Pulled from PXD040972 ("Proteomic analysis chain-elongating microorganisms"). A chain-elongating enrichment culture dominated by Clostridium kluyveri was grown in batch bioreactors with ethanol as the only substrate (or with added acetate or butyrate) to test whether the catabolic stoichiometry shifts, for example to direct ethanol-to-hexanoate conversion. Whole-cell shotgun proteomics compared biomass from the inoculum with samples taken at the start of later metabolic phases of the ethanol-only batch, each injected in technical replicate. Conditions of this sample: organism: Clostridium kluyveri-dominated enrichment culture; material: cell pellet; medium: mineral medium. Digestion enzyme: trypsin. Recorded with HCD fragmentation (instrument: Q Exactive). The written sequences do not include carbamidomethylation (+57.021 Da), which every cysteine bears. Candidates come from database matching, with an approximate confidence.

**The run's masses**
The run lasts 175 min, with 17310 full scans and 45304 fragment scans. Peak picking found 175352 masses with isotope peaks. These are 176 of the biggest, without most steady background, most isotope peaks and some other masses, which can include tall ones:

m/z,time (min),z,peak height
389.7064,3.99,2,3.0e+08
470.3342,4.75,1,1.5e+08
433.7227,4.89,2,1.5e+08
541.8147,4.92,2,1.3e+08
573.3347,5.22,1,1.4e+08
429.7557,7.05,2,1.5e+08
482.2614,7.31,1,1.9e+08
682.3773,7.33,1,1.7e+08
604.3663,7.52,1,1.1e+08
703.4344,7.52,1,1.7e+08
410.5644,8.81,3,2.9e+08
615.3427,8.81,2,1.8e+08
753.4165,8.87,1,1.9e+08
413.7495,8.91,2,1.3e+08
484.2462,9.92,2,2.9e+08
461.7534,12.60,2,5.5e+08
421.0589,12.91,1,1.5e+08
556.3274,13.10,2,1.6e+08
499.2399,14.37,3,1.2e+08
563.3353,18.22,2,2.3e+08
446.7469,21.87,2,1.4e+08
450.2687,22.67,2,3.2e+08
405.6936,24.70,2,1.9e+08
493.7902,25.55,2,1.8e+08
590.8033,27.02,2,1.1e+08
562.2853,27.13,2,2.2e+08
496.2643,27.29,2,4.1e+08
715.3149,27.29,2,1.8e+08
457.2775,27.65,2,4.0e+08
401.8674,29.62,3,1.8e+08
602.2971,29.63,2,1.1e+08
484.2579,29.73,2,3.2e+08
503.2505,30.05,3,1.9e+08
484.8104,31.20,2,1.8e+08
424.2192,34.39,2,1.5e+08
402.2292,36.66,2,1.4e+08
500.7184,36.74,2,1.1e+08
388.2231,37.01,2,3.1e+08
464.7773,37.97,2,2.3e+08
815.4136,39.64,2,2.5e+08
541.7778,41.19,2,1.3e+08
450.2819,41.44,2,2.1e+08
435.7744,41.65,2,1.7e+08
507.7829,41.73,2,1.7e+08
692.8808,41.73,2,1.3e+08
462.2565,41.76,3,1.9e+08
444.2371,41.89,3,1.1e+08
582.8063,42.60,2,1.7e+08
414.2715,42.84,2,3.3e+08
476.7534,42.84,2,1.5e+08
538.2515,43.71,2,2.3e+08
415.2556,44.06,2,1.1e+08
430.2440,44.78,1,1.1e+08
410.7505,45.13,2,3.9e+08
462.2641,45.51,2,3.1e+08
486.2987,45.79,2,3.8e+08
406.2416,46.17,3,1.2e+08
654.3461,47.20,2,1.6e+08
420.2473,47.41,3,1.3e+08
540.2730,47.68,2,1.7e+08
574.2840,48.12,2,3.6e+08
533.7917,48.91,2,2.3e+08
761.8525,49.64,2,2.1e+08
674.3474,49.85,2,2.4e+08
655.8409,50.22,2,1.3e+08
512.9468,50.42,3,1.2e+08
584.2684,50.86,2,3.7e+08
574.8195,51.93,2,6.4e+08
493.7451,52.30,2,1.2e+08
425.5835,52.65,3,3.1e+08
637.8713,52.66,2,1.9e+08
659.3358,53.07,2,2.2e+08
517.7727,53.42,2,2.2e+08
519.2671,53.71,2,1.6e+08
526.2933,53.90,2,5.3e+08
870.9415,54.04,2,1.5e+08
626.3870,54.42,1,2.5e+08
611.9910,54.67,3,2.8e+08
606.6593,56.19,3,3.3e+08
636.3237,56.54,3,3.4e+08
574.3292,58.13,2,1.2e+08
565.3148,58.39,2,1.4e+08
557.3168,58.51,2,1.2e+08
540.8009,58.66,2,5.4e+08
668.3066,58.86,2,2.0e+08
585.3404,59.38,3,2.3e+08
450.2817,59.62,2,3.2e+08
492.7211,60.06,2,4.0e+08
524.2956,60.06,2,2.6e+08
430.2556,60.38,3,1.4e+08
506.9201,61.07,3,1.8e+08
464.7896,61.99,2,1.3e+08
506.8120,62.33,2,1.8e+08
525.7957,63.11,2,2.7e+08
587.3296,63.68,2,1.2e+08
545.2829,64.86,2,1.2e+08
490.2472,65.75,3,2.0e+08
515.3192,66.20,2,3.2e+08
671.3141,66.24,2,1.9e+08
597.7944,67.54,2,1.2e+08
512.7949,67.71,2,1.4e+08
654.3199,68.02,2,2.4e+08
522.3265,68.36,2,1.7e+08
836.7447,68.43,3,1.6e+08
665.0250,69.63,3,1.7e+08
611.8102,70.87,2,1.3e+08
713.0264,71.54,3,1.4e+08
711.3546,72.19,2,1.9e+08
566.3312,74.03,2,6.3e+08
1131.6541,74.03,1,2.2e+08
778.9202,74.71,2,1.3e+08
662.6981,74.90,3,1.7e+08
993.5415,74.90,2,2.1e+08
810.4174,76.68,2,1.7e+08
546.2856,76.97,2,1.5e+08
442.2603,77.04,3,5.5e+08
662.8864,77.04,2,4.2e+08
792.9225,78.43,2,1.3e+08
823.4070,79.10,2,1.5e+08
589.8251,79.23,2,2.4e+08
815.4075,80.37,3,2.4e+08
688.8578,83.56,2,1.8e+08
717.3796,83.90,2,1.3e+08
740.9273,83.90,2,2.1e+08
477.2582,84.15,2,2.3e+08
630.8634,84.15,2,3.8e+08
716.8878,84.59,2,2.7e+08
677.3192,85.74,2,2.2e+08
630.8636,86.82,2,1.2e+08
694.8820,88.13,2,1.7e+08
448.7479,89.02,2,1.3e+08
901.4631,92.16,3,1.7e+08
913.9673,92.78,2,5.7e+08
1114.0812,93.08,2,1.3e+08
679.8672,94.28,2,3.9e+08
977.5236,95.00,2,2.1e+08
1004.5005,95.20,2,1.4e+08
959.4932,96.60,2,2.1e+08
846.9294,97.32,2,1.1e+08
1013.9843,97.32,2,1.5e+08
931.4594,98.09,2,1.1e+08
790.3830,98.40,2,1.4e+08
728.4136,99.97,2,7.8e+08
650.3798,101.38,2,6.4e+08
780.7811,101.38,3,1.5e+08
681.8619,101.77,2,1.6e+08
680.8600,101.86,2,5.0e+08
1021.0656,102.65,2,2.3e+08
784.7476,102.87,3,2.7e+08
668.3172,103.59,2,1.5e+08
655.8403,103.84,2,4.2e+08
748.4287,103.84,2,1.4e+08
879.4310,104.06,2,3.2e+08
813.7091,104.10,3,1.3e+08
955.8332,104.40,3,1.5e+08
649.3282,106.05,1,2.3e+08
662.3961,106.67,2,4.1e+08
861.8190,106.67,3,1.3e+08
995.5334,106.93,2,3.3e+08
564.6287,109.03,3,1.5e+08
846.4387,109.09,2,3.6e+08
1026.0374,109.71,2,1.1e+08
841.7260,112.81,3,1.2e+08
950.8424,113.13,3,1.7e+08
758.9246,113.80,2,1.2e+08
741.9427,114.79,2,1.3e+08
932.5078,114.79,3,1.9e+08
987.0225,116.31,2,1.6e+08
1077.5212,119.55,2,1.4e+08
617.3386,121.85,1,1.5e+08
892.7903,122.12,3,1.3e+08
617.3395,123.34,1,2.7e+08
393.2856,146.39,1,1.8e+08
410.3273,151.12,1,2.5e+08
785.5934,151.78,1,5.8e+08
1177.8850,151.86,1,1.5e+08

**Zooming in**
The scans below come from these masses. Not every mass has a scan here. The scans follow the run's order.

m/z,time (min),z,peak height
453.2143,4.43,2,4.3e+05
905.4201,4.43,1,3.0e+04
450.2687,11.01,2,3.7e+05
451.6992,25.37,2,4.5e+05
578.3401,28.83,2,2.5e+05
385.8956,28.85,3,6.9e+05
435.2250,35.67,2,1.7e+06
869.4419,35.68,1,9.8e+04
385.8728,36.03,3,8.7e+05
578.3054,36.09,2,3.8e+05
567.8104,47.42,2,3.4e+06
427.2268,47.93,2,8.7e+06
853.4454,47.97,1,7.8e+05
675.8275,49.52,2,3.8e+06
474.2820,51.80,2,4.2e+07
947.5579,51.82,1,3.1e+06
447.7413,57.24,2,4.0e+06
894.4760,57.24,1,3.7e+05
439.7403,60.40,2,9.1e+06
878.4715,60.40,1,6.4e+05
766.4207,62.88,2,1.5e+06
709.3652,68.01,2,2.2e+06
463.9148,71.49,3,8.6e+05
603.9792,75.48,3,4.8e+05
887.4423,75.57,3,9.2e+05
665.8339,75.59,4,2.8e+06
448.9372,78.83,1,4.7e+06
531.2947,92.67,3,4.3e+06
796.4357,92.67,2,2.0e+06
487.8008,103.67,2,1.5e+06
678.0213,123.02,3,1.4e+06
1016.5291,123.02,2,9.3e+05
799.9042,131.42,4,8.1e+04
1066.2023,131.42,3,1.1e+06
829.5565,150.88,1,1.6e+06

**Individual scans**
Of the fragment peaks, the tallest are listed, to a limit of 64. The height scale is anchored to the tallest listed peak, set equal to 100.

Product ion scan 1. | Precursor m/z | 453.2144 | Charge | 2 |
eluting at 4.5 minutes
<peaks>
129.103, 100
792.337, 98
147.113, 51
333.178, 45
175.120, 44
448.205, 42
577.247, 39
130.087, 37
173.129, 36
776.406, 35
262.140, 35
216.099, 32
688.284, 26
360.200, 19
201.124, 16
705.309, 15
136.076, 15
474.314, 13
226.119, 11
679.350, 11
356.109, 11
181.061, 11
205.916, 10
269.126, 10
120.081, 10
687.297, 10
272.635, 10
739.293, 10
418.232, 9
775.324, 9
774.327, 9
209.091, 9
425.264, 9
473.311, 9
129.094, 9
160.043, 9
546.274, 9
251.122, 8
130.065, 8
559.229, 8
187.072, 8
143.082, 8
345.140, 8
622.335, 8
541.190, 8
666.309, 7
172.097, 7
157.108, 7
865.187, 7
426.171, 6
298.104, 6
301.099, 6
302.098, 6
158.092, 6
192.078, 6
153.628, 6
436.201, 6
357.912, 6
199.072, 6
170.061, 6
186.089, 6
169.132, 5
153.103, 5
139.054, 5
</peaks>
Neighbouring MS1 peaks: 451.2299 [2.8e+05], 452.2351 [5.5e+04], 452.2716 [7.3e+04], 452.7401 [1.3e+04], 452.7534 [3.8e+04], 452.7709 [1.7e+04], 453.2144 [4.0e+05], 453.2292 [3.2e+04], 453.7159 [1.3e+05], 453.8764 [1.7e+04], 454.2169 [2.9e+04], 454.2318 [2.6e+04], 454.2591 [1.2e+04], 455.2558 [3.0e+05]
Call: ISQEDADK (confidence 0.99)
Fragment annotation: 147.113 y1, 262.140 y2, 333.178 y3, 448.205 y4, 577.247 y5, 705.309 y6, 792.337 y7, 201.124 b2, 129.103 y1-H2O, 130.087 y1-NH3, 687.297 y6-H2O, 688.284 y6-NH3, 774.327 y7-H2O, 173.129 a2, 187.072 internal DA, 216.099 internal SQ, 302.098 internal DAD, 345.140 internal SQE, 775.324 y7-H2O iso1

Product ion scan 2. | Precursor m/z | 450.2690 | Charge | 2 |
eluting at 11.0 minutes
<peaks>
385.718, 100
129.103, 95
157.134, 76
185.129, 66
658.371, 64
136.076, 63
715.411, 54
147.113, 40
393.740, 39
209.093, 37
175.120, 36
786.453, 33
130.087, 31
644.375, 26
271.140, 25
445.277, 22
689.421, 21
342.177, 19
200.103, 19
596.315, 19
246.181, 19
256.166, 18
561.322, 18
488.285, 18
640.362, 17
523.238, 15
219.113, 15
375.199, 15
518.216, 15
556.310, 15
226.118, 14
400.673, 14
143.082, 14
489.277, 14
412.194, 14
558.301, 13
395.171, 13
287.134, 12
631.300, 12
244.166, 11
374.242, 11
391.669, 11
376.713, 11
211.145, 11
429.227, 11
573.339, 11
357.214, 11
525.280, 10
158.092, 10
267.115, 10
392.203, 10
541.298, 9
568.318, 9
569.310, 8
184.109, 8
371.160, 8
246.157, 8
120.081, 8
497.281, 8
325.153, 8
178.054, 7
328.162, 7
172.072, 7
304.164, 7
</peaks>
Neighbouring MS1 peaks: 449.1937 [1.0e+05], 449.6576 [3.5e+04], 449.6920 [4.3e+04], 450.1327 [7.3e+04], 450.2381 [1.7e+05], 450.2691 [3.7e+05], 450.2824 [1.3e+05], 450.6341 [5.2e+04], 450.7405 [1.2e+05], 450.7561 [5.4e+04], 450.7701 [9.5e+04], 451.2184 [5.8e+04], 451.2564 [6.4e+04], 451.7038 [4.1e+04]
Call: LAAAQAQVK (confidence 0.99)
Fragment annotation: 147.113 y1, 246.181 y2, 374.242 y3, 445.277 y4, 573.339 y5, 644.375 y6, 715.411 y7, 786.453 y8, 185.129 b2, 256.166 b3, 129.103 y1-H2O, 130.087 y1-NH3, 357.214 y3-NH3, 556.310 y5-NH3, 157.134 a2, 271.140 internal AAQ, 328.162 internal QAQ, 342.177 internal AAAQ

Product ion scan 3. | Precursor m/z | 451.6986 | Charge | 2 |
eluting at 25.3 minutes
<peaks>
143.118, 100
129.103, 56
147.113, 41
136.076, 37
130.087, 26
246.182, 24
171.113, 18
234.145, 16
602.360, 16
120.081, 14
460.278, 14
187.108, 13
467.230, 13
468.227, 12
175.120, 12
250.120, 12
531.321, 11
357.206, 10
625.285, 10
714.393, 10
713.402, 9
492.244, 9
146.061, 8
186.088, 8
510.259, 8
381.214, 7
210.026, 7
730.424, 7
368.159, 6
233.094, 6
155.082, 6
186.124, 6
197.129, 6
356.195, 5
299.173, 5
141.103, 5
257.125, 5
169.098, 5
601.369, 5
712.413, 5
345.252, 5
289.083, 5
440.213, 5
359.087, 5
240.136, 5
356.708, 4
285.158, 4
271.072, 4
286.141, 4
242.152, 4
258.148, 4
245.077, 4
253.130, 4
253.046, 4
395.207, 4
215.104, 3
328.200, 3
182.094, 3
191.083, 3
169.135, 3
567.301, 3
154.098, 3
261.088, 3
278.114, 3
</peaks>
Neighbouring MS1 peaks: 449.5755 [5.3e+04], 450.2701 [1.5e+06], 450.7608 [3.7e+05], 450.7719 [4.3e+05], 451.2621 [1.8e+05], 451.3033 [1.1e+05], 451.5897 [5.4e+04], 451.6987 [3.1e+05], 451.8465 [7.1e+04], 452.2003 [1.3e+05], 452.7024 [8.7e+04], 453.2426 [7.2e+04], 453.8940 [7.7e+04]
Call: NYDEFSK (confidence 0.99)
Fragment annotation: 147.113 y1, 234.145 y2, 381.214 y3, 510.259 y4, 625.285 y5, 278.114 b2, 129.103 y1-H2O, 130.087 y1-NH3, 492.244 y4-H2O, 261.088 b2-NH3, 250.120 a2, 120.081 immonium F, 136.076 immonium Y

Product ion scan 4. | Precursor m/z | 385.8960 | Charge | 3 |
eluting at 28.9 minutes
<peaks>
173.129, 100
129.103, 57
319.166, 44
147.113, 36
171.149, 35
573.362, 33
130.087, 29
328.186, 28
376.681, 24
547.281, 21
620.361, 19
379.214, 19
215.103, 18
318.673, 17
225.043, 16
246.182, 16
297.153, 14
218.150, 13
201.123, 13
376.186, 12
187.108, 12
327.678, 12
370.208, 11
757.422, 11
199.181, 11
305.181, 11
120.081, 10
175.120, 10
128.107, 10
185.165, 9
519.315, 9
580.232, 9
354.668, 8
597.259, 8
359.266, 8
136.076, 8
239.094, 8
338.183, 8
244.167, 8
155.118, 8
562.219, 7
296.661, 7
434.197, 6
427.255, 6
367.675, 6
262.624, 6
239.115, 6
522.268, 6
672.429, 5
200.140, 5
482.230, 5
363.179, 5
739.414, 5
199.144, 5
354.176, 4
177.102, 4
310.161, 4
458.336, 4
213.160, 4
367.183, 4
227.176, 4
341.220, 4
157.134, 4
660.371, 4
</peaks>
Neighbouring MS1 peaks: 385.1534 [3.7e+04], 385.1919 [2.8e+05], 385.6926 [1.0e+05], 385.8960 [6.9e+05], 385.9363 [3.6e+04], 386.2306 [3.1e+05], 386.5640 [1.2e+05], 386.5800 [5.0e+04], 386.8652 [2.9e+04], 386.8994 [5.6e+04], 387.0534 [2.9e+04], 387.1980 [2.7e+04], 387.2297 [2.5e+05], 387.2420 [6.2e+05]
Call: VVSIHTTISAK (confidence 0.99)
Fragment annotation: 147.113 y1, 218.150 y2, 305.181 y3, 519.315 y5, 620.361 y6, 757.422 y7, 379.214 y7^2+, 199.144 b2, 129.103 y1-H2O, 130.087 y1-NH3, 200.140 y2-H2O, 201.123 y2-NH3, 739.414 y7-H2O, 370.208 y7-H2O^2+, 171.149 a2, 338.183 internal SIH

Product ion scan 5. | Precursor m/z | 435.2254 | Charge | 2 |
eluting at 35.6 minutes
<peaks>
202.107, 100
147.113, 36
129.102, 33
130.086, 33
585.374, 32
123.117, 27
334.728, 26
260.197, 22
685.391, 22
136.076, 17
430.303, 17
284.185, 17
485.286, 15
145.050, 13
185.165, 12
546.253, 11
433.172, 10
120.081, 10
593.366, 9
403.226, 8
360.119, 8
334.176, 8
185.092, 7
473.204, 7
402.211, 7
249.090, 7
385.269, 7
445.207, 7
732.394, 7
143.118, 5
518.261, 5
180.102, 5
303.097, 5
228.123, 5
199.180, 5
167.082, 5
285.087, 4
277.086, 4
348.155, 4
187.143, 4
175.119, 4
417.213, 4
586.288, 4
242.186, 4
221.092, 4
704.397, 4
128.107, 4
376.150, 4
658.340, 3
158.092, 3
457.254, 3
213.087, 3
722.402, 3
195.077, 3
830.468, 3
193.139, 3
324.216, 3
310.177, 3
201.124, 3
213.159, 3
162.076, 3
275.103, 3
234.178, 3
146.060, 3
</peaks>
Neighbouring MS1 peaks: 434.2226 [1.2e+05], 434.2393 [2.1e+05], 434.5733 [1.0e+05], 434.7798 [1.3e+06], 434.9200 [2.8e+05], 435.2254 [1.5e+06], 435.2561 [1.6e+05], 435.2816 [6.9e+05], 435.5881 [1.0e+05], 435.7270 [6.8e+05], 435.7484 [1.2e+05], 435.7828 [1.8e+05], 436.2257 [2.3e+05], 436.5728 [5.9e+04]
Call: M[+15.9949]EYGIIK (confidence 0.99)
Fragment annotation: 147.113 y1, 260.197 y2, 430.303 y4, 593.366 y5, 722.402 y6, 277.086 b2, 129.102 y1-H2O, 130.086 y1-NH3, 242.186 y2-H2O, 704.397 y6-H2O, 213.087 b2-CH4SO, 376.150 b3-CH4SO, 433.172 b4-CH4SO, 546.253 b5-CH4SO, 249.090 a2, 403.226 p-CH4SO^2+, 334.176 internal YGI, 136.076 immonium Y

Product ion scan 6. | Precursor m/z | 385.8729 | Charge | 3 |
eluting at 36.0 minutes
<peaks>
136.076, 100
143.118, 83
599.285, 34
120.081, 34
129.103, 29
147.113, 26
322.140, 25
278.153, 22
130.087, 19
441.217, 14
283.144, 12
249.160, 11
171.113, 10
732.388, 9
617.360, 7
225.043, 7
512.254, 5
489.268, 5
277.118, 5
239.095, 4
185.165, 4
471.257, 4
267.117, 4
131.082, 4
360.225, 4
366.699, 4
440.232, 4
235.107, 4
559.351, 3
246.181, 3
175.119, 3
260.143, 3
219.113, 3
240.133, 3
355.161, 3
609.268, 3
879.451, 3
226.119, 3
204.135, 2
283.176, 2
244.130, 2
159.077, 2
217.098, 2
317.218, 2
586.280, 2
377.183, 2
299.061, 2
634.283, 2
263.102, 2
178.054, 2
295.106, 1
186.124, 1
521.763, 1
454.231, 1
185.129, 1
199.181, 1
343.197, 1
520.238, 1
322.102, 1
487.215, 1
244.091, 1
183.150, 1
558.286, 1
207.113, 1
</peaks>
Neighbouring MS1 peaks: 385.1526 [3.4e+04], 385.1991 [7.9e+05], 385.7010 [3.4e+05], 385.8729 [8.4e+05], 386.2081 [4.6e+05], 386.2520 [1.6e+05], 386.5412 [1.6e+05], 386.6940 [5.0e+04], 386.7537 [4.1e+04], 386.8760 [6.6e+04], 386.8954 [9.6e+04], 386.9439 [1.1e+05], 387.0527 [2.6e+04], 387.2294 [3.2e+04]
Call: LYFDKENVK (confidence 0.99)
Fragment annotation: 147.113 y1, 246.181 y2, 360.225 y3, 489.268 y4, 617.360 y5, 732.388 y6, 366.699 y6^2+, 879.451 y7, 440.232 y7^2+, 521.763 y8^2+, 129.103 y1-H2O, 130.087 y1-NH3, 343.197 y3-NH3, 471.257 y4-H2O, 249.160 a2, 235.107 internal FD-CO, 244.091 internal EN, 244.130 internal DK, 263.102 internal FD, 487.215 internal DKEN, 520.238 internal FDKE, 120.081 immonium F, 136.076 immonium Y

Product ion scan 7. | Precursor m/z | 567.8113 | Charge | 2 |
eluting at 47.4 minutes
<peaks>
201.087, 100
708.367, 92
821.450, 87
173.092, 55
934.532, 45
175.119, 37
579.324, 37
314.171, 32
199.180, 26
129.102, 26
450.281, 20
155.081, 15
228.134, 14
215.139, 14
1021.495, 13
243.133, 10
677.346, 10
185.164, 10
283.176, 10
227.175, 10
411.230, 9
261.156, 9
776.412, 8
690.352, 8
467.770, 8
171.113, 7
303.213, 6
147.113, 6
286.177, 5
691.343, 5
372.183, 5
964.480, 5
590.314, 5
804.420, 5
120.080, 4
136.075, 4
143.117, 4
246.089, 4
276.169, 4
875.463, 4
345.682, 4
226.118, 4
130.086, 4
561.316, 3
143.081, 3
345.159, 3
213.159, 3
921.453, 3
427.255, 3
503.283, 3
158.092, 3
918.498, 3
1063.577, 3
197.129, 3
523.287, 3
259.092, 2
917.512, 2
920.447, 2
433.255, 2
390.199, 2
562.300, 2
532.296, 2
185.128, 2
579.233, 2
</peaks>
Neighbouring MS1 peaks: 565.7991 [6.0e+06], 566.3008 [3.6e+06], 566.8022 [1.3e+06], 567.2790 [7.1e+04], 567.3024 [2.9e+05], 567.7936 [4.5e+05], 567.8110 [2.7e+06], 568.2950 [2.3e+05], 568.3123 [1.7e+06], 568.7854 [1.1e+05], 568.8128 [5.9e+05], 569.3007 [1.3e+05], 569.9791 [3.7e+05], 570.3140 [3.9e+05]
Call: AEIIEEFKR (confidence 0.99)
Fragment annotation: 175.119 y1, 303.213 y2, 450.281 y3, 579.324 y4, 708.367 y5, 821.450 y6, 411.230 y6^2+, 934.532 y7, 467.770 y7^2+, 1063.577 y8, 532.296 y8^2+, 201.087 b2, 314.171 b3, 427.255 b4, 158.092 y1-NH3, 433.255 y3-NH3, 561.316 y4-H2O, 562.300 y4-NH3, 690.352 y5-H2O, 691.343 y5-NH3, 345.682 y5-H2O^2+, 804.420 y6-NH3, 917.512 y7-NH3, 523.287 y8-H2O^2+, 173.092 a2, 286.177 a3, 199.180 internal II-CO, 215.139 internal EI-CO, 227.175 internal II, 243.133 internal EI, 259.092 internal EE, 276.169 internal FK, 120.080 immonium F

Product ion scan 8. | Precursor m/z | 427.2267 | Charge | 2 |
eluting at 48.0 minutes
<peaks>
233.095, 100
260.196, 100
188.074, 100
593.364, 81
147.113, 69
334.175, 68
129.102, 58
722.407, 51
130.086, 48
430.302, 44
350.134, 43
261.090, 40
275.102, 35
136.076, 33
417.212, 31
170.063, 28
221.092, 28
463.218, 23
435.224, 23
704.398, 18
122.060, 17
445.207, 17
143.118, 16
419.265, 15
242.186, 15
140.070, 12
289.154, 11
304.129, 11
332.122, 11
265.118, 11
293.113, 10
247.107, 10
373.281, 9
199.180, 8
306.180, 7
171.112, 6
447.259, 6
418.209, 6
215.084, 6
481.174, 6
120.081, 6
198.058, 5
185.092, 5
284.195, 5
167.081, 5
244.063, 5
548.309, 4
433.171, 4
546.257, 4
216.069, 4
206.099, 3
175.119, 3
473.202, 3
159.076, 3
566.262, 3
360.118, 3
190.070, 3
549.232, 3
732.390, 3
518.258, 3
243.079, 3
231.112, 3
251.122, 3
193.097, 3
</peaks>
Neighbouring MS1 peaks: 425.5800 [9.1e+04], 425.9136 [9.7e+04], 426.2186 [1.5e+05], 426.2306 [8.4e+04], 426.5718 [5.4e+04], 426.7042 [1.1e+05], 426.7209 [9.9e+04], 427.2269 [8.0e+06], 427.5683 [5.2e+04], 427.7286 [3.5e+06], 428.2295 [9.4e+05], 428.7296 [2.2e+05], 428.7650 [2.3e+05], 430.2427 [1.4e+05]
Against scan 5, the neutral mass is about 16.00 Da lighter. Recurring here: scan 5's y1, y2, y4, y5 and y6. Moved by the same mass: scan 5's b2 to 261.090.
Call: MEYGIIK (confidence 0.99)
Fragment annotation: 147.113 y1, 260.196 y2, 373.281 y3, 430.302 y4, 593.364 y5, 722.407 y6, 261.090 b2, 481.174 b4, 129.102 y1-H2O, 130.086 y1-NH3, 242.186 y2-H2O, 704.398 y6-H2O, 243.079 b2-H2O, 233.095 a2, 143.118 internal GI-CO, 171.112 internal GI, 193.097 internal YG-CO, 221.092 internal YG, 265.118 internal EY-CO, 275.102 internal EY-H2O, 284.195 internal GII, 293.113 internal EY, 332.122 internal EYG-H2O, 334.175 internal YGI, 350.134 internal EYG, 447.259 internal YGII, 463.218 internal EYGI, 136.076 immonium Y

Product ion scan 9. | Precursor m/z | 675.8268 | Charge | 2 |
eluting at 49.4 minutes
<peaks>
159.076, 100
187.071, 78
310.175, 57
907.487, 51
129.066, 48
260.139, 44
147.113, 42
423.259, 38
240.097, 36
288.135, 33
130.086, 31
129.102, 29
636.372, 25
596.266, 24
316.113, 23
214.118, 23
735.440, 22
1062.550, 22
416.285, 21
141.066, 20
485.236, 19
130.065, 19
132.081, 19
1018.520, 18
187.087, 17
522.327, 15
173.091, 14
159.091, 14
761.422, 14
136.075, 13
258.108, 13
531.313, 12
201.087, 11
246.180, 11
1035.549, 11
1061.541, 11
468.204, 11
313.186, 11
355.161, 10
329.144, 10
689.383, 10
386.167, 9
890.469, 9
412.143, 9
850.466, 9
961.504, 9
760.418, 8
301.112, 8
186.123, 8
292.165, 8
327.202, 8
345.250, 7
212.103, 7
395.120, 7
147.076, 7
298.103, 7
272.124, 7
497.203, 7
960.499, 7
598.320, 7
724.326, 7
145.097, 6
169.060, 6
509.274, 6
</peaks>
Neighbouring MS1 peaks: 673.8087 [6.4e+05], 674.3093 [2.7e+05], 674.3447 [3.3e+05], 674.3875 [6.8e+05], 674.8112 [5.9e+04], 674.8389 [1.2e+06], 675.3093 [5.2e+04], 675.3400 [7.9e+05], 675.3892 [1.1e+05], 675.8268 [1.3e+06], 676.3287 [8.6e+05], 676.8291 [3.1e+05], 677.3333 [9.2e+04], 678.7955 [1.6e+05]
Call: DAEQGDVNVIYK (confidence 0.90)
Fragment annotation: 147.113 y1, 310.175 y2, 423.259 y3, 522.327 y4, 636.372 y5, 735.440 y6, 850.466 y7, 907.487 y8, 1035.549 y9, 187.071 b2, 316.113 b3, 129.102 y1-H2O, 130.086 y1-NH3, 292.165 y2-H2O, 890.469 y8-NH3, 1018.520 y9-NH3, 509.274 y9-H2O^2+, 169.060 b2-H2O, 298.103 b3-H2O, 159.076 a2, 173.091 internal AE-CO, 186.123 internal VN-CO, 201.087 internal AE, 214.118 internal VN, 240.097 internal EQ-H2O, 258.108 internal EQ, 272.124 internal GDV, 301.112 internal QGD, 313.186 internal VNV, 327.202 internal NVI, 329.144 internal AEQ, 386.167 internal AEQG, 136.075 immonium Y

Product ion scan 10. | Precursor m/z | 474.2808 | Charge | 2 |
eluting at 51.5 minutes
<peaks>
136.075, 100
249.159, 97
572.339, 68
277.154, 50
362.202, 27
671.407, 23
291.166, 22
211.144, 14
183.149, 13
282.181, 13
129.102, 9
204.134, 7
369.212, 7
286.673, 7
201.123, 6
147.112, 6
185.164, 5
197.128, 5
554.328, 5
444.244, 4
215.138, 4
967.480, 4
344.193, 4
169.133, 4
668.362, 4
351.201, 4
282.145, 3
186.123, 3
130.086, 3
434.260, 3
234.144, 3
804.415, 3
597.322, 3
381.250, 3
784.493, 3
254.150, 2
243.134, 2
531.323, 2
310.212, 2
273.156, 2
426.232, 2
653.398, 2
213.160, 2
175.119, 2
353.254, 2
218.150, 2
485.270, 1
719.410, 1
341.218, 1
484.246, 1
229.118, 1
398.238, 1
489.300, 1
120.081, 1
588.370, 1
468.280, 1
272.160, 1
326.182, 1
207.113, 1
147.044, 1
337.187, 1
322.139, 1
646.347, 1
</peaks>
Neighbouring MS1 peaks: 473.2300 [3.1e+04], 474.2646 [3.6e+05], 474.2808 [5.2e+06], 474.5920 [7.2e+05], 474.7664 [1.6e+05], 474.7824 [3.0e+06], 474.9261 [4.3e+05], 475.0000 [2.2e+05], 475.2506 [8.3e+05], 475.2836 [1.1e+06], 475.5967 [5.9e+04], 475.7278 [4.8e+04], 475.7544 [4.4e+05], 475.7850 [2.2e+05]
Call: YLVPLASGK (confidence 0.99)
Fragment annotation: 147.112 y1, 204.134 y2, 291.166 y3, 362.202 y4, 572.339 y6, 286.673 y6^2+, 671.407 y7, 784.493 y8, 277.154 b2, 129.102 y1-H2O, 130.086 y1-NH3, 186.123 y2-H2O, 273.156 y3-H2O, 344.193 y4-H2O, 554.328 y6-H2O, 653.398 y7-H2O, 249.159 a2, 169.133 internal VP-CO, 183.149 internal PL-CO, 185.164 internal LV-CO, 197.128 internal VP, 211.144 internal PL, 213.160 internal LV, 254.150 internal LAS-H2O, 272.160 internal LAS, 282.181 internal PLA, 310.212 internal LVP, 369.212 internal PLAS, 381.250 internal VPLA, 426.232 internal PLASG, 136.075 immonium Y

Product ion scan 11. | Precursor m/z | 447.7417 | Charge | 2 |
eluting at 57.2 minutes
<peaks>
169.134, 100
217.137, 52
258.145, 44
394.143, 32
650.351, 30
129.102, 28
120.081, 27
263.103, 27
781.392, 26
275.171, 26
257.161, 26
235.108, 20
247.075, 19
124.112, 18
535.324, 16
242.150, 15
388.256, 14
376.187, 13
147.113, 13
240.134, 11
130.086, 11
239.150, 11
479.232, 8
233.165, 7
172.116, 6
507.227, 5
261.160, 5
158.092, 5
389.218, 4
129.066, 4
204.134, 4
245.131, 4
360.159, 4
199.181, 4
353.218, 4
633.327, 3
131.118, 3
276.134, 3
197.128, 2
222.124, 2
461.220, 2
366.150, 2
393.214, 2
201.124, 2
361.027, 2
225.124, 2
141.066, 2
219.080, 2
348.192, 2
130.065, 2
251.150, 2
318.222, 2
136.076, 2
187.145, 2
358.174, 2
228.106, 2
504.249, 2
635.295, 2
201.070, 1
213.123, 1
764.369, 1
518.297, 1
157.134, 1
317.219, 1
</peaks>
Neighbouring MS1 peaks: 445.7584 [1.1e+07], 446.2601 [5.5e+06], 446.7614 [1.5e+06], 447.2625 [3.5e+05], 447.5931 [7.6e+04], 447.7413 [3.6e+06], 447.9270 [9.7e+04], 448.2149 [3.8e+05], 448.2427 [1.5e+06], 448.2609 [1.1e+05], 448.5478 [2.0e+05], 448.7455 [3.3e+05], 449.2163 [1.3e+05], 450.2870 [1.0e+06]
Call: IMDFIQK (confidence 0.99)
Fragment annotation: 147.113 y1, 275.171 y2, 388.256 y3, 535.324 y4, 650.351 y5, 781.392 y6, 245.131 b2, 360.159 b3, 507.227 b4, 129.102 y1-H2O, 130.086 y1-NH3, 257.161 y2-H2O, 258.145 y2-NH3, 518.297 y4-NH3, 633.327 y5-NH3, 764.369 y6-NH3, 217.137 a2, 479.232 a4, 376.187 internal DFI, 389.218 internal FIQ, 394.143 internal MDF, 504.249 internal DFIQ, 120.081 immonium F

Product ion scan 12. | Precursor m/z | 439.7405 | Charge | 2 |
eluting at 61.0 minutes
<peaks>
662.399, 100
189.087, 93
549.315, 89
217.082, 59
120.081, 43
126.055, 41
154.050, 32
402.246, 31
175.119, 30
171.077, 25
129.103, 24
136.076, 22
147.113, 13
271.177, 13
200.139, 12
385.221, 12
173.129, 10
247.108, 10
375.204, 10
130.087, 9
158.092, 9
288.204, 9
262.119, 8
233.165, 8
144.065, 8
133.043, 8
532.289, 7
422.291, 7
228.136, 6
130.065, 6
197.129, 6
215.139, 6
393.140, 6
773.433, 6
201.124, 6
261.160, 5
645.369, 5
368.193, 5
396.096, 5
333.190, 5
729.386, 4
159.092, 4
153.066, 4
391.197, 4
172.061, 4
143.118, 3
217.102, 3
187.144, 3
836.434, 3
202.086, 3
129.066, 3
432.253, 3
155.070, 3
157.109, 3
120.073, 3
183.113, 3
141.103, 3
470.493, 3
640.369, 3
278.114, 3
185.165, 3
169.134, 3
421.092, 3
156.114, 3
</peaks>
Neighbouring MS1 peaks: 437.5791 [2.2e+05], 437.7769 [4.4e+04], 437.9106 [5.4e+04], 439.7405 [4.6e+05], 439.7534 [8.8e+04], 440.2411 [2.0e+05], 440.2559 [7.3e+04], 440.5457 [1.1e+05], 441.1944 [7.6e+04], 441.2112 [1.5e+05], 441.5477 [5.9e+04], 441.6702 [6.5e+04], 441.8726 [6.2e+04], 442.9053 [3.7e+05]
Call: SELFNLR (confidence 0.99)
Fragment annotation: 175.119 y1, 288.204 y2, 402.246 y3, 549.315 y4, 662.399 y5, 217.082 b2, 157.109 y1-H2O, 158.092 y1-NH3, 271.177 y2-NH3, 385.221 y3-NH3, 532.289 y4-NH3, 645.369 y5-NH3, 773.433 y6-H2O, 189.087 a2, 200.139 internal NL-CO, 228.136 internal NL, 233.165 internal LF-CO, 261.160 internal LF, 262.119 internal FN, 375.204 internal LFN, 120.081 immonium F

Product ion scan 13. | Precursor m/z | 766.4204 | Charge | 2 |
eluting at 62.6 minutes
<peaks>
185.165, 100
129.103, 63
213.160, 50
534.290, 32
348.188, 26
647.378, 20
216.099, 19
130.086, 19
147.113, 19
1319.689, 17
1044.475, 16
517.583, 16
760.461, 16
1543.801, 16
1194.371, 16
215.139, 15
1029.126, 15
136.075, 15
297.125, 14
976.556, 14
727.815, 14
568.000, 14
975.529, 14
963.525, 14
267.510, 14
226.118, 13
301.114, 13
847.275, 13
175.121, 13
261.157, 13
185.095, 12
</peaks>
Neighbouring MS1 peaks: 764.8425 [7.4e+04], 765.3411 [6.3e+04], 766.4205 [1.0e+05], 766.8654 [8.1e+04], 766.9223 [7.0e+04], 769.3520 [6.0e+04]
Call: VIENTNTLLSVSNK (confidence 0.99)
Fragment annotation: 147.113 y1, 261.157 y2, 348.188 y3, 534.290 y5, 647.378 y6, 760.461 y7, 1319.689 y12, 213.160 b2, 129.103 y1-H2O, 130.086 y1-NH3, 185.165 a2, 215.139 internal TL, 216.099 internal NT

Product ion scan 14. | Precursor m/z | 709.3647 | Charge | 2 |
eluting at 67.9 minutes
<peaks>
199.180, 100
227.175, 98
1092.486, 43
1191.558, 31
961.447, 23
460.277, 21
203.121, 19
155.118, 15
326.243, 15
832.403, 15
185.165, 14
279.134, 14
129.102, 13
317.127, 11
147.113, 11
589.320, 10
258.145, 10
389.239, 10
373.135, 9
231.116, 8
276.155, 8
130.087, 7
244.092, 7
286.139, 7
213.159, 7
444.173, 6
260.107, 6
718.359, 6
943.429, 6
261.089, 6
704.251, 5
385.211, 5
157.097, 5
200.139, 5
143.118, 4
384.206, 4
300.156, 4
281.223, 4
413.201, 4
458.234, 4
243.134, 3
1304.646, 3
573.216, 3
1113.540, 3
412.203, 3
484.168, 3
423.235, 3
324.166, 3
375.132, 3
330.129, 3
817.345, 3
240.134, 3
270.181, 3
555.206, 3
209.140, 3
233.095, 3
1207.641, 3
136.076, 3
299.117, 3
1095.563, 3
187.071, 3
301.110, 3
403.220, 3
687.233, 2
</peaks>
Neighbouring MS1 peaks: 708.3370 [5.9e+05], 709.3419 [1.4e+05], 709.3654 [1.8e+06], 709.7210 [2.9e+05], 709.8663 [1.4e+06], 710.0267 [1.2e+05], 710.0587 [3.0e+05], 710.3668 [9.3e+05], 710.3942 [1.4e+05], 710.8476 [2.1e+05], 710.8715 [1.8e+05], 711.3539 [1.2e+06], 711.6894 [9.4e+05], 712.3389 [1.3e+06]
Call: ILVMENEEALEK (confidence 0.99)
Fragment annotation: 147.113 y1, 276.155 y2, 389.239 y3, 460.277 y4, 589.320 y5, 718.359 y6, 832.403 y7, 961.447 y8, 1092.486 y9, 1191.558 y10, 1304.646 y11, 227.175 b2, 326.243 b3, 129.102 y1-H2O, 130.087 y1-NH3, 258.145 y2-H2O, 943.429 y8-H2O, 199.180 a2, 185.165 internal LV-CO, 203.121 internal VM-CO, 213.159 internal LV, 231.116 internal VM, 233.095 internal ME-CO, 243.134 internal LE, 244.092 internal EN, 261.089 internal ME, 330.129 internal EEA, 373.135 internal ENE, 375.132 internal MEN, 444.173 internal NEEA

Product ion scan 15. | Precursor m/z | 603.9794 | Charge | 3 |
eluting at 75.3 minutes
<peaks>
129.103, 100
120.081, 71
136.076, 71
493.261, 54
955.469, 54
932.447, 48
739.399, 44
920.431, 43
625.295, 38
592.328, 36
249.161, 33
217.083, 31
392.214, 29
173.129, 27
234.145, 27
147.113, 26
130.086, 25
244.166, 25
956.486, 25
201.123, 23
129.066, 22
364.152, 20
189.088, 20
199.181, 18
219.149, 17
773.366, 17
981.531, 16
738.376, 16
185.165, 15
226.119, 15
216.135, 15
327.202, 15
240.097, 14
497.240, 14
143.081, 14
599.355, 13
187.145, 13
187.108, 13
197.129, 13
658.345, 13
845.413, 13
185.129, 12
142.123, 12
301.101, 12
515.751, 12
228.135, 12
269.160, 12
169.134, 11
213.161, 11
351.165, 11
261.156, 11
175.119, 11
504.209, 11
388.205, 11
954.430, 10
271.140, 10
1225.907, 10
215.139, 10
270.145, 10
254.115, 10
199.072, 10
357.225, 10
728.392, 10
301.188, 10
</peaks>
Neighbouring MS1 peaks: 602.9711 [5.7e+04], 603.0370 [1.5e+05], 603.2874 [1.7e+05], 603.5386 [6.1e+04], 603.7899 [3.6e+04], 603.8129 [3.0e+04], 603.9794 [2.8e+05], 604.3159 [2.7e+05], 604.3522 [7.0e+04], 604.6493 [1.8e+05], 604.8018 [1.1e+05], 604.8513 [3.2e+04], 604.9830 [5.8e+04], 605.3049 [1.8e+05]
Call: EQKEQLVSEFVTSASK (confidence 0.90)
Fragment annotation: 147.113 y1, 234.145 y2, 392.214 y4, 493.261 y5, 592.328 y6, 739.399 y7, 955.469 y9, 129.103 y1-H2O, 130.086 y1-NH3, 216.135 y2-H2O, 240.097 b2-H2O, 497.240 b4-H2O, 625.295 b5-H2O, 738.376 b6-H2O, 364.152 internal SEF, 120.081 immonium F

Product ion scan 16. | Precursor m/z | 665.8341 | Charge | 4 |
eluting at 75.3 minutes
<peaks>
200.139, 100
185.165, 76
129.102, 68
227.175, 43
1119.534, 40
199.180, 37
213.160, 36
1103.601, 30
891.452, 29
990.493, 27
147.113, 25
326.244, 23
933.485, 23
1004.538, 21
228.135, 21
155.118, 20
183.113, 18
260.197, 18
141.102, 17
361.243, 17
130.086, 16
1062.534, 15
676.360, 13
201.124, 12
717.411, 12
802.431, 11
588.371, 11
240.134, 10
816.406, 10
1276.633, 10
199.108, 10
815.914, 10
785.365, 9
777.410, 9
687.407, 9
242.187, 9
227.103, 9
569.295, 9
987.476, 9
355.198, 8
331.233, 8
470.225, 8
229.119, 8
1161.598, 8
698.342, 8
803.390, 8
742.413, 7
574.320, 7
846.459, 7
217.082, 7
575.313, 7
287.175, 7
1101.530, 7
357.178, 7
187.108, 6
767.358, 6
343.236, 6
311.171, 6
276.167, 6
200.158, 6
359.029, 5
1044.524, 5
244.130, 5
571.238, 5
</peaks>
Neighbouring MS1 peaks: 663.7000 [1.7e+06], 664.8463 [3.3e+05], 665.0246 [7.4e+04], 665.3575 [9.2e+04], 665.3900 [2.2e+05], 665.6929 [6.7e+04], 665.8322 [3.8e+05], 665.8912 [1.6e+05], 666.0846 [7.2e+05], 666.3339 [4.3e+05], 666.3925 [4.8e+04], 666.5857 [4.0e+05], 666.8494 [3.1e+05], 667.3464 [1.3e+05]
Call: NIESEKDLTPEKDVESEENLTLK (confidence 0.99)
Fragment annotation: 147.113 y1, 260.197 y2, 361.243 y3, 588.371 y5, 717.411 y6, 846.459 y7, 933.485 y8, 1062.534 y9, 1161.598 y10, 1276.633 y11, 815.914 y14^2+, 1044.524 y18^2+, 228.135 b2, 357.178 b3, 767.358 b20^3+, 129.102 y1-H2O, 130.086 y1-NH3, 242.187 y2-H2O, 343.236 y3-H2O, 200.139 a2, 355.198 internal PEK, 470.225 internal PEKD, 569.295 internal PEKDV

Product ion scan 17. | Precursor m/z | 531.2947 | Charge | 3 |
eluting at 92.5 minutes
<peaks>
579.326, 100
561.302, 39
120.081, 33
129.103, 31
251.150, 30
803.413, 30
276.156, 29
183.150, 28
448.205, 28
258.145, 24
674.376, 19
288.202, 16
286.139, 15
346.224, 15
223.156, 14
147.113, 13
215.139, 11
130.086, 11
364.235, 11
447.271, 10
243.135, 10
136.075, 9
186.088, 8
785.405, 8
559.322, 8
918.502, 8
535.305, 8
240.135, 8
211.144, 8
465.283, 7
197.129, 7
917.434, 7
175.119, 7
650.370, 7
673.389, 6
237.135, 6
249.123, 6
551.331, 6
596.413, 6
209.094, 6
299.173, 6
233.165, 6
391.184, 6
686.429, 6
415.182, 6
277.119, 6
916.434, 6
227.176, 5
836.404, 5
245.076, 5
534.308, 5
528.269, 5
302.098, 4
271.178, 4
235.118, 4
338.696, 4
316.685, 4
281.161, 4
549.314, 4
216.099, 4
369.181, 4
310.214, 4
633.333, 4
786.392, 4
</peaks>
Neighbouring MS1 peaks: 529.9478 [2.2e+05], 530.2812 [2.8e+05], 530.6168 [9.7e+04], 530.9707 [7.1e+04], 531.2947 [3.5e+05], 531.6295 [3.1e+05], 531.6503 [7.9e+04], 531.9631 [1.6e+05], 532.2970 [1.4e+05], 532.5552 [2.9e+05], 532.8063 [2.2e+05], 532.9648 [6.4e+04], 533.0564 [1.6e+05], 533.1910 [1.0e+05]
Call: HLLTNPIEILGDEK (confidence 0.99)
Fragment annotation: 147.113 y1, 276.156 y2, 391.184 y3, 448.205 y4, 674.376 y6, 803.413 y7, 251.150 b2, 364.235 b3, 465.283 b4, 579.326 b5, 338.696 b6^2+, 918.502 b8, 129.103 y1-H2O, 130.086 y1-NH3, 258.145 y2-H2O, 785.405 y7-H2O, 786.392 y7-NH3, 346.224 b3-H2O, 447.271 b4-H2O, 281.161 b5-H2O^2+, 223.156 a2, 551.331 a5, 183.150 internal PI-CO, 197.129 internal LT-H2O, 211.144 internal PI, 215.139 internal LT, 216.099 internal TN, 227.176 internal LL, 243.135 internal IE, 245.076 internal DE, 286.139 internal LGD, 302.098 internal GDE, 415.182 internal LGDE

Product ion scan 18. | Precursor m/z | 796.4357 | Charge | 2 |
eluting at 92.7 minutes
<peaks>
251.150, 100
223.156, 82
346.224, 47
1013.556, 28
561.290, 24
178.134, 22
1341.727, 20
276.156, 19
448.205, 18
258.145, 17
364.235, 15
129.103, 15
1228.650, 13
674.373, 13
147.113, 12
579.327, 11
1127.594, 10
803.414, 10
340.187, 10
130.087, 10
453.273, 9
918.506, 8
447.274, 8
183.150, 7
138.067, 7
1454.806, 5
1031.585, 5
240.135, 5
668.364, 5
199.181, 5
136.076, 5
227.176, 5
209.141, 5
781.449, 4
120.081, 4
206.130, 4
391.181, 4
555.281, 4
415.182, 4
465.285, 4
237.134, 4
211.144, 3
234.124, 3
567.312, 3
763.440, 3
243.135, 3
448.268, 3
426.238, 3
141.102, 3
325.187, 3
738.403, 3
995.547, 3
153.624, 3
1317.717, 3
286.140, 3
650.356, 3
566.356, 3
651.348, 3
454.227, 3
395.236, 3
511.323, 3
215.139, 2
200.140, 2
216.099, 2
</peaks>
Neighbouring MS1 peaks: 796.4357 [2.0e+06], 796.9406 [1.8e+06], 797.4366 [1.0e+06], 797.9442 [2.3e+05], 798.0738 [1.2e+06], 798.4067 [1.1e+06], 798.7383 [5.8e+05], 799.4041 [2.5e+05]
The same neutral mass as scan 17, in a different charge state and at about the same time. Recurring here: that scan's b5, b8, y1, y2, y3, y4, y6 and y7.
Call: HLLTNPIEILGDEK (confidence 0.99)
Fragment annotation: 147.113 y1, 276.156 y2, 391.181 y3, 448.205 y4, 561.290 y5, 674.373 y6, 803.414 y7, 1013.556 y9, 1127.594 y10, 1228.650 y11, 1341.727 y12, 1454.806 y13, 251.150 b2, 364.235 b3, 465.285 b4, 579.327 b5, 395.236 b7^2+, 918.506 b8, 1031.585 b9, 129.103 y1-H2O, 130.087 y1-NH3, 258.145 y2-H2O, 995.547 y9-H2O, 346.224 b3-H2O, 447.274 b4-H2O, 650.356 b12-NH3^2+, 223.156 a2, 183.150 internal PI-CO, 199.181 internal LL-CO, 211.144 internal PI, 215.139 internal LT, 216.099 internal TN, 227.176 internal LL, 243.135 internal IE, 286.140 internal LGD, 325.187 internal NPI, 340.187 internal PIE, 415.182 internal LGDE, 426.238 internal LTNP, 453.273 internal PIEI, 454.227 internal NPIE, 566.356 internal PIEIL

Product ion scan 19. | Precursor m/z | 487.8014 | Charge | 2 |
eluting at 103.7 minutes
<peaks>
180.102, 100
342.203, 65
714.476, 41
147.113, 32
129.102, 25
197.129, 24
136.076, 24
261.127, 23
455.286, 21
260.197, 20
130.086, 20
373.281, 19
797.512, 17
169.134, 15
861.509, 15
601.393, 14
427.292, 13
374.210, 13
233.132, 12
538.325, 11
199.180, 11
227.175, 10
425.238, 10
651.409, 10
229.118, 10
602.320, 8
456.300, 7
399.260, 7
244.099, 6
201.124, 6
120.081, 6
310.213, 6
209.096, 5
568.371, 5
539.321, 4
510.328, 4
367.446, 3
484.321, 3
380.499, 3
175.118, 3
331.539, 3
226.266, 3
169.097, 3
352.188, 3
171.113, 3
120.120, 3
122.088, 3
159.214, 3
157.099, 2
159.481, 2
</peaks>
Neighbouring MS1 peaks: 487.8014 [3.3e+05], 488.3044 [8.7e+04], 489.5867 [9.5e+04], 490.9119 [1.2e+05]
Call: IM[+15.9949]LIDLLK (confidence 0.99)
Fragment annotation: 147.113 y1, 260.197 y2, 373.281 y3, 601.393 y5, 714.476 y6, 861.509 y7, 261.127 b2, 374.210 b3, 602.320 b5, 129.102 y1-H2O, 130.086 y1-NH3, 797.512 y7-CH4SO, 197.129 b2-CH4SO, 310.213 b3-CH4SO, 538.325 b5-CH4SO, 651.409 b6-CH4SO, 233.132 a2, 342.203 internal LID, 455.286 internal LIDL

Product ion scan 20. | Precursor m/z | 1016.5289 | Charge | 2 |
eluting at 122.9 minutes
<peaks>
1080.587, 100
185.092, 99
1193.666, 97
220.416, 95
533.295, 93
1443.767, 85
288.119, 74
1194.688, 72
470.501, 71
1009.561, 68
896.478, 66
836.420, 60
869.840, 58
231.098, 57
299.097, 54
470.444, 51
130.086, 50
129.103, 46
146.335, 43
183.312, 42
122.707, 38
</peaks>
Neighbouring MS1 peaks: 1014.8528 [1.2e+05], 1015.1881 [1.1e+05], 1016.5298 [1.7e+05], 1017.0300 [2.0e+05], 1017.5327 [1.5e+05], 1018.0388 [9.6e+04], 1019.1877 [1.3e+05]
Call: TTEGSISYLALSYLTDAVK (confidence 0.90)
Fragment annotation: 533.295 y5, 896.478 y8, 1009.561 y9, 1080.587 y10, 1193.666 y11, 1443.767 y13, 129.103 y1-H2O, 130.086 y1-NH3, 185.092 b2-H2O, 231.098 internal TE, 288.119 internal TEG

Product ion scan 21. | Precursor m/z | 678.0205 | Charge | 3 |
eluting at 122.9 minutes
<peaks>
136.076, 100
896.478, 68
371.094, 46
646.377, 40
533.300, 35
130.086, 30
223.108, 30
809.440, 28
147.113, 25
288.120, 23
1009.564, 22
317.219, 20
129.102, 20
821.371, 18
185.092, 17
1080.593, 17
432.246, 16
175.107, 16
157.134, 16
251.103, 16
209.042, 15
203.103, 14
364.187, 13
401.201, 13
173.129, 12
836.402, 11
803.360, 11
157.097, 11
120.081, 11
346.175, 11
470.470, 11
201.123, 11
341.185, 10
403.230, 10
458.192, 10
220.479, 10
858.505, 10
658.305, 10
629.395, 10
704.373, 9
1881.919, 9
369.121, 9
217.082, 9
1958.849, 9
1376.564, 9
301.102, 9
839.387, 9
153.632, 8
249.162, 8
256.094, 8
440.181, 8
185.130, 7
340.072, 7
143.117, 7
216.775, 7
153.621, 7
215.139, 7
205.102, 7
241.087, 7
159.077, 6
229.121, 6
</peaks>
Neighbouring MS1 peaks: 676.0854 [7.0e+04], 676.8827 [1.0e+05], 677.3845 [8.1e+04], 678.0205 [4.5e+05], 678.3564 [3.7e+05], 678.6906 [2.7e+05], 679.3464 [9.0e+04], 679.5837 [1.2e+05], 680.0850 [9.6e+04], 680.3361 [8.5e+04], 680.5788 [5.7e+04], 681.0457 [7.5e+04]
Same neutral mass as scan 20, at another charge and at about the same time. Recurring here: that scan's y5, y8, y9 and y10.
Call: TTEGSISYLALSYLTDAVK (confidence 0.99)
Fragment annotation: 147.113 y1, 317.219 y3, 432.246 y4, 533.300 y5, 646.377 y6, 809.440 y7, 896.478 y8, 1009.564 y9, 1080.593 y10, 203.103 b2, 839.387 b8, 129.102 y1-H2O, 130.086 y1-NH3, 185.092 b2-H2O, 458.192 b5-H2O, 658.305 b7-H2O, 821.371 b8-H2O, 175.107 a2, 157.134 internal LA-CO, 173.129 internal SI-CO, 185.130 internal LA, 201.123 internal SI, 215.139 internal LT, 217.082 internal TD, 223.108 internal SY-CO, 251.103 internal SY, 288.120 internal TEG, 346.175 internal ISY-H2O, 364.187 internal ISY, 401.201 internal LTDA, 136.076 immonium Y

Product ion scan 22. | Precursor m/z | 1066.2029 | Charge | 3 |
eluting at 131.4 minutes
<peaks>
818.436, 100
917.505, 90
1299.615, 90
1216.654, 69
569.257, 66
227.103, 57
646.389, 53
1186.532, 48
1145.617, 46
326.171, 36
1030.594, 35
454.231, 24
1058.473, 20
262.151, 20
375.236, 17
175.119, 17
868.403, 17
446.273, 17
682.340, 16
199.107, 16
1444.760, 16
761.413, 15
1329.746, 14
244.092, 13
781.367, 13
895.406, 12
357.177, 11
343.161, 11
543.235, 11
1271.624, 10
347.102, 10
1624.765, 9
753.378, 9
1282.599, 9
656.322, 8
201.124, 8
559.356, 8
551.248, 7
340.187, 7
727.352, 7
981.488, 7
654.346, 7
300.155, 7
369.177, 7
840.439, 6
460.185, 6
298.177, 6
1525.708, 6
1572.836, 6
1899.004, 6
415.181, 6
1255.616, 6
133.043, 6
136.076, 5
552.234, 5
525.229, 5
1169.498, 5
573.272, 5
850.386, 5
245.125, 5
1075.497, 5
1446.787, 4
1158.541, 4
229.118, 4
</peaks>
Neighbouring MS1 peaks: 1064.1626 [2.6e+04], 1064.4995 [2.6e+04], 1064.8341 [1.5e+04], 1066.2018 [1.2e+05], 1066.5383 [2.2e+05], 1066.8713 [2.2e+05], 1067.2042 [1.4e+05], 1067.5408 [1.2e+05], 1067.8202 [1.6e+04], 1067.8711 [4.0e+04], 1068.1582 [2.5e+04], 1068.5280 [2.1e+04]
Call: DACILAHNYQLPEVQDIADIVGDSLALSR (confidence 0.99)
Fragment annotation: 175.119 y1, 262.151 y2, 375.236 y3, 446.273 y4, 559.356 y5, 646.389 y6, 761.413 y7, 818.436 y8, 917.505 y9, 1030.594 y10, 1145.617 y11, 1216.654 y12, 1329.746 y13, 1444.760 y14, 1572.836 y15, 347.102 b3, 460.185 b4, 573.272 b5, 781.367 b7, 895.406 b8, 1058.473 b9, 1186.532 b10, 1299.615 b11, 1525.708 b13, 1624.765 b14, 245.125 y2-NH3, 1169.498 b10-NH3, 1282.599 b11-NH3, 868.403 b15-NH3^2+, 1075.497 b19-NH3^2+, 1158.541 a10, 1271.624 a11, 199.107 internal PE-CO, 201.124 internal SL, 227.103 internal PE, 229.118 internal EV, 244.092 internal QD, 300.155 internal DIA, 326.171 internal PEV, 340.187 internal LPE, 343.161 internal VQD, 357.177 internal EVQ, 415.181 internal DIAD, 454.231 internal PEVQ, 543.235 internal HNYQ, 569.257 internal PEVQD, 682.340 internal PEVQDI, 133.043 immonium C(cam), 136.076 immonium Y

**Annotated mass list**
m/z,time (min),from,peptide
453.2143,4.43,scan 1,ISQEDADK
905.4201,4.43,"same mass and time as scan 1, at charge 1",ISQEDADK
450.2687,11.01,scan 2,LAAAQAQVK
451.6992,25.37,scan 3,NYDEFSK
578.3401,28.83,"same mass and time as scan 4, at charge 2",VVSIHTTISAK
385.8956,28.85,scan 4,VVSIHTTISAK
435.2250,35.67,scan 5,M[+15.9949]EYGIIK
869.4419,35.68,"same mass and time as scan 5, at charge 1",M[+15.9949]EYGIIK
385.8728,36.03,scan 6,LYFDKENVK
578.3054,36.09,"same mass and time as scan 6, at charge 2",LYFDKENVK
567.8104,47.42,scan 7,AEIIEEFKR
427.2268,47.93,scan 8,MEYGIIK
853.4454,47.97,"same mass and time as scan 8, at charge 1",MEYGIIK
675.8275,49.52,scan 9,DAEQGDVNVIYK
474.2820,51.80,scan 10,YLVPLASGK
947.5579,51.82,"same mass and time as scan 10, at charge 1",YLVPLASGK
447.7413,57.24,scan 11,IMDFIQK
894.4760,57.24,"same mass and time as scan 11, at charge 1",IMDFIQK
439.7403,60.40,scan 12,SELFNLR
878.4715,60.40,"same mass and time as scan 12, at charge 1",SELFNLR
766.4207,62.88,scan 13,VIENTNTLLSVSNK
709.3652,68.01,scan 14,ILVMENEEALEK
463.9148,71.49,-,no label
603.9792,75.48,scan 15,EQKEQLVSEFVTSASK
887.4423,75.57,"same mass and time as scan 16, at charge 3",NIESEKDLTPEKDVESEENLTLK
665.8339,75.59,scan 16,NIESEKDLTPEKDVESEENLTLK
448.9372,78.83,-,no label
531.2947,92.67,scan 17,HLLTNPIEILGDEK
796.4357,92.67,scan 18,HLLTNPIEILGDEK
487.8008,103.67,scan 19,IM[+15.9949]LIDLLK
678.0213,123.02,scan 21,TTEGSISYLALSYLTDAVK
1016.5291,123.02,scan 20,TTEGSISYLALSYLTDAVK
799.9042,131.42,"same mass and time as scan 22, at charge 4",DACILAHNYQLPEVQDIADIVGDSLALSR
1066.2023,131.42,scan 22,DACILAHNYQLPEVQDIADIVGDSLALSR
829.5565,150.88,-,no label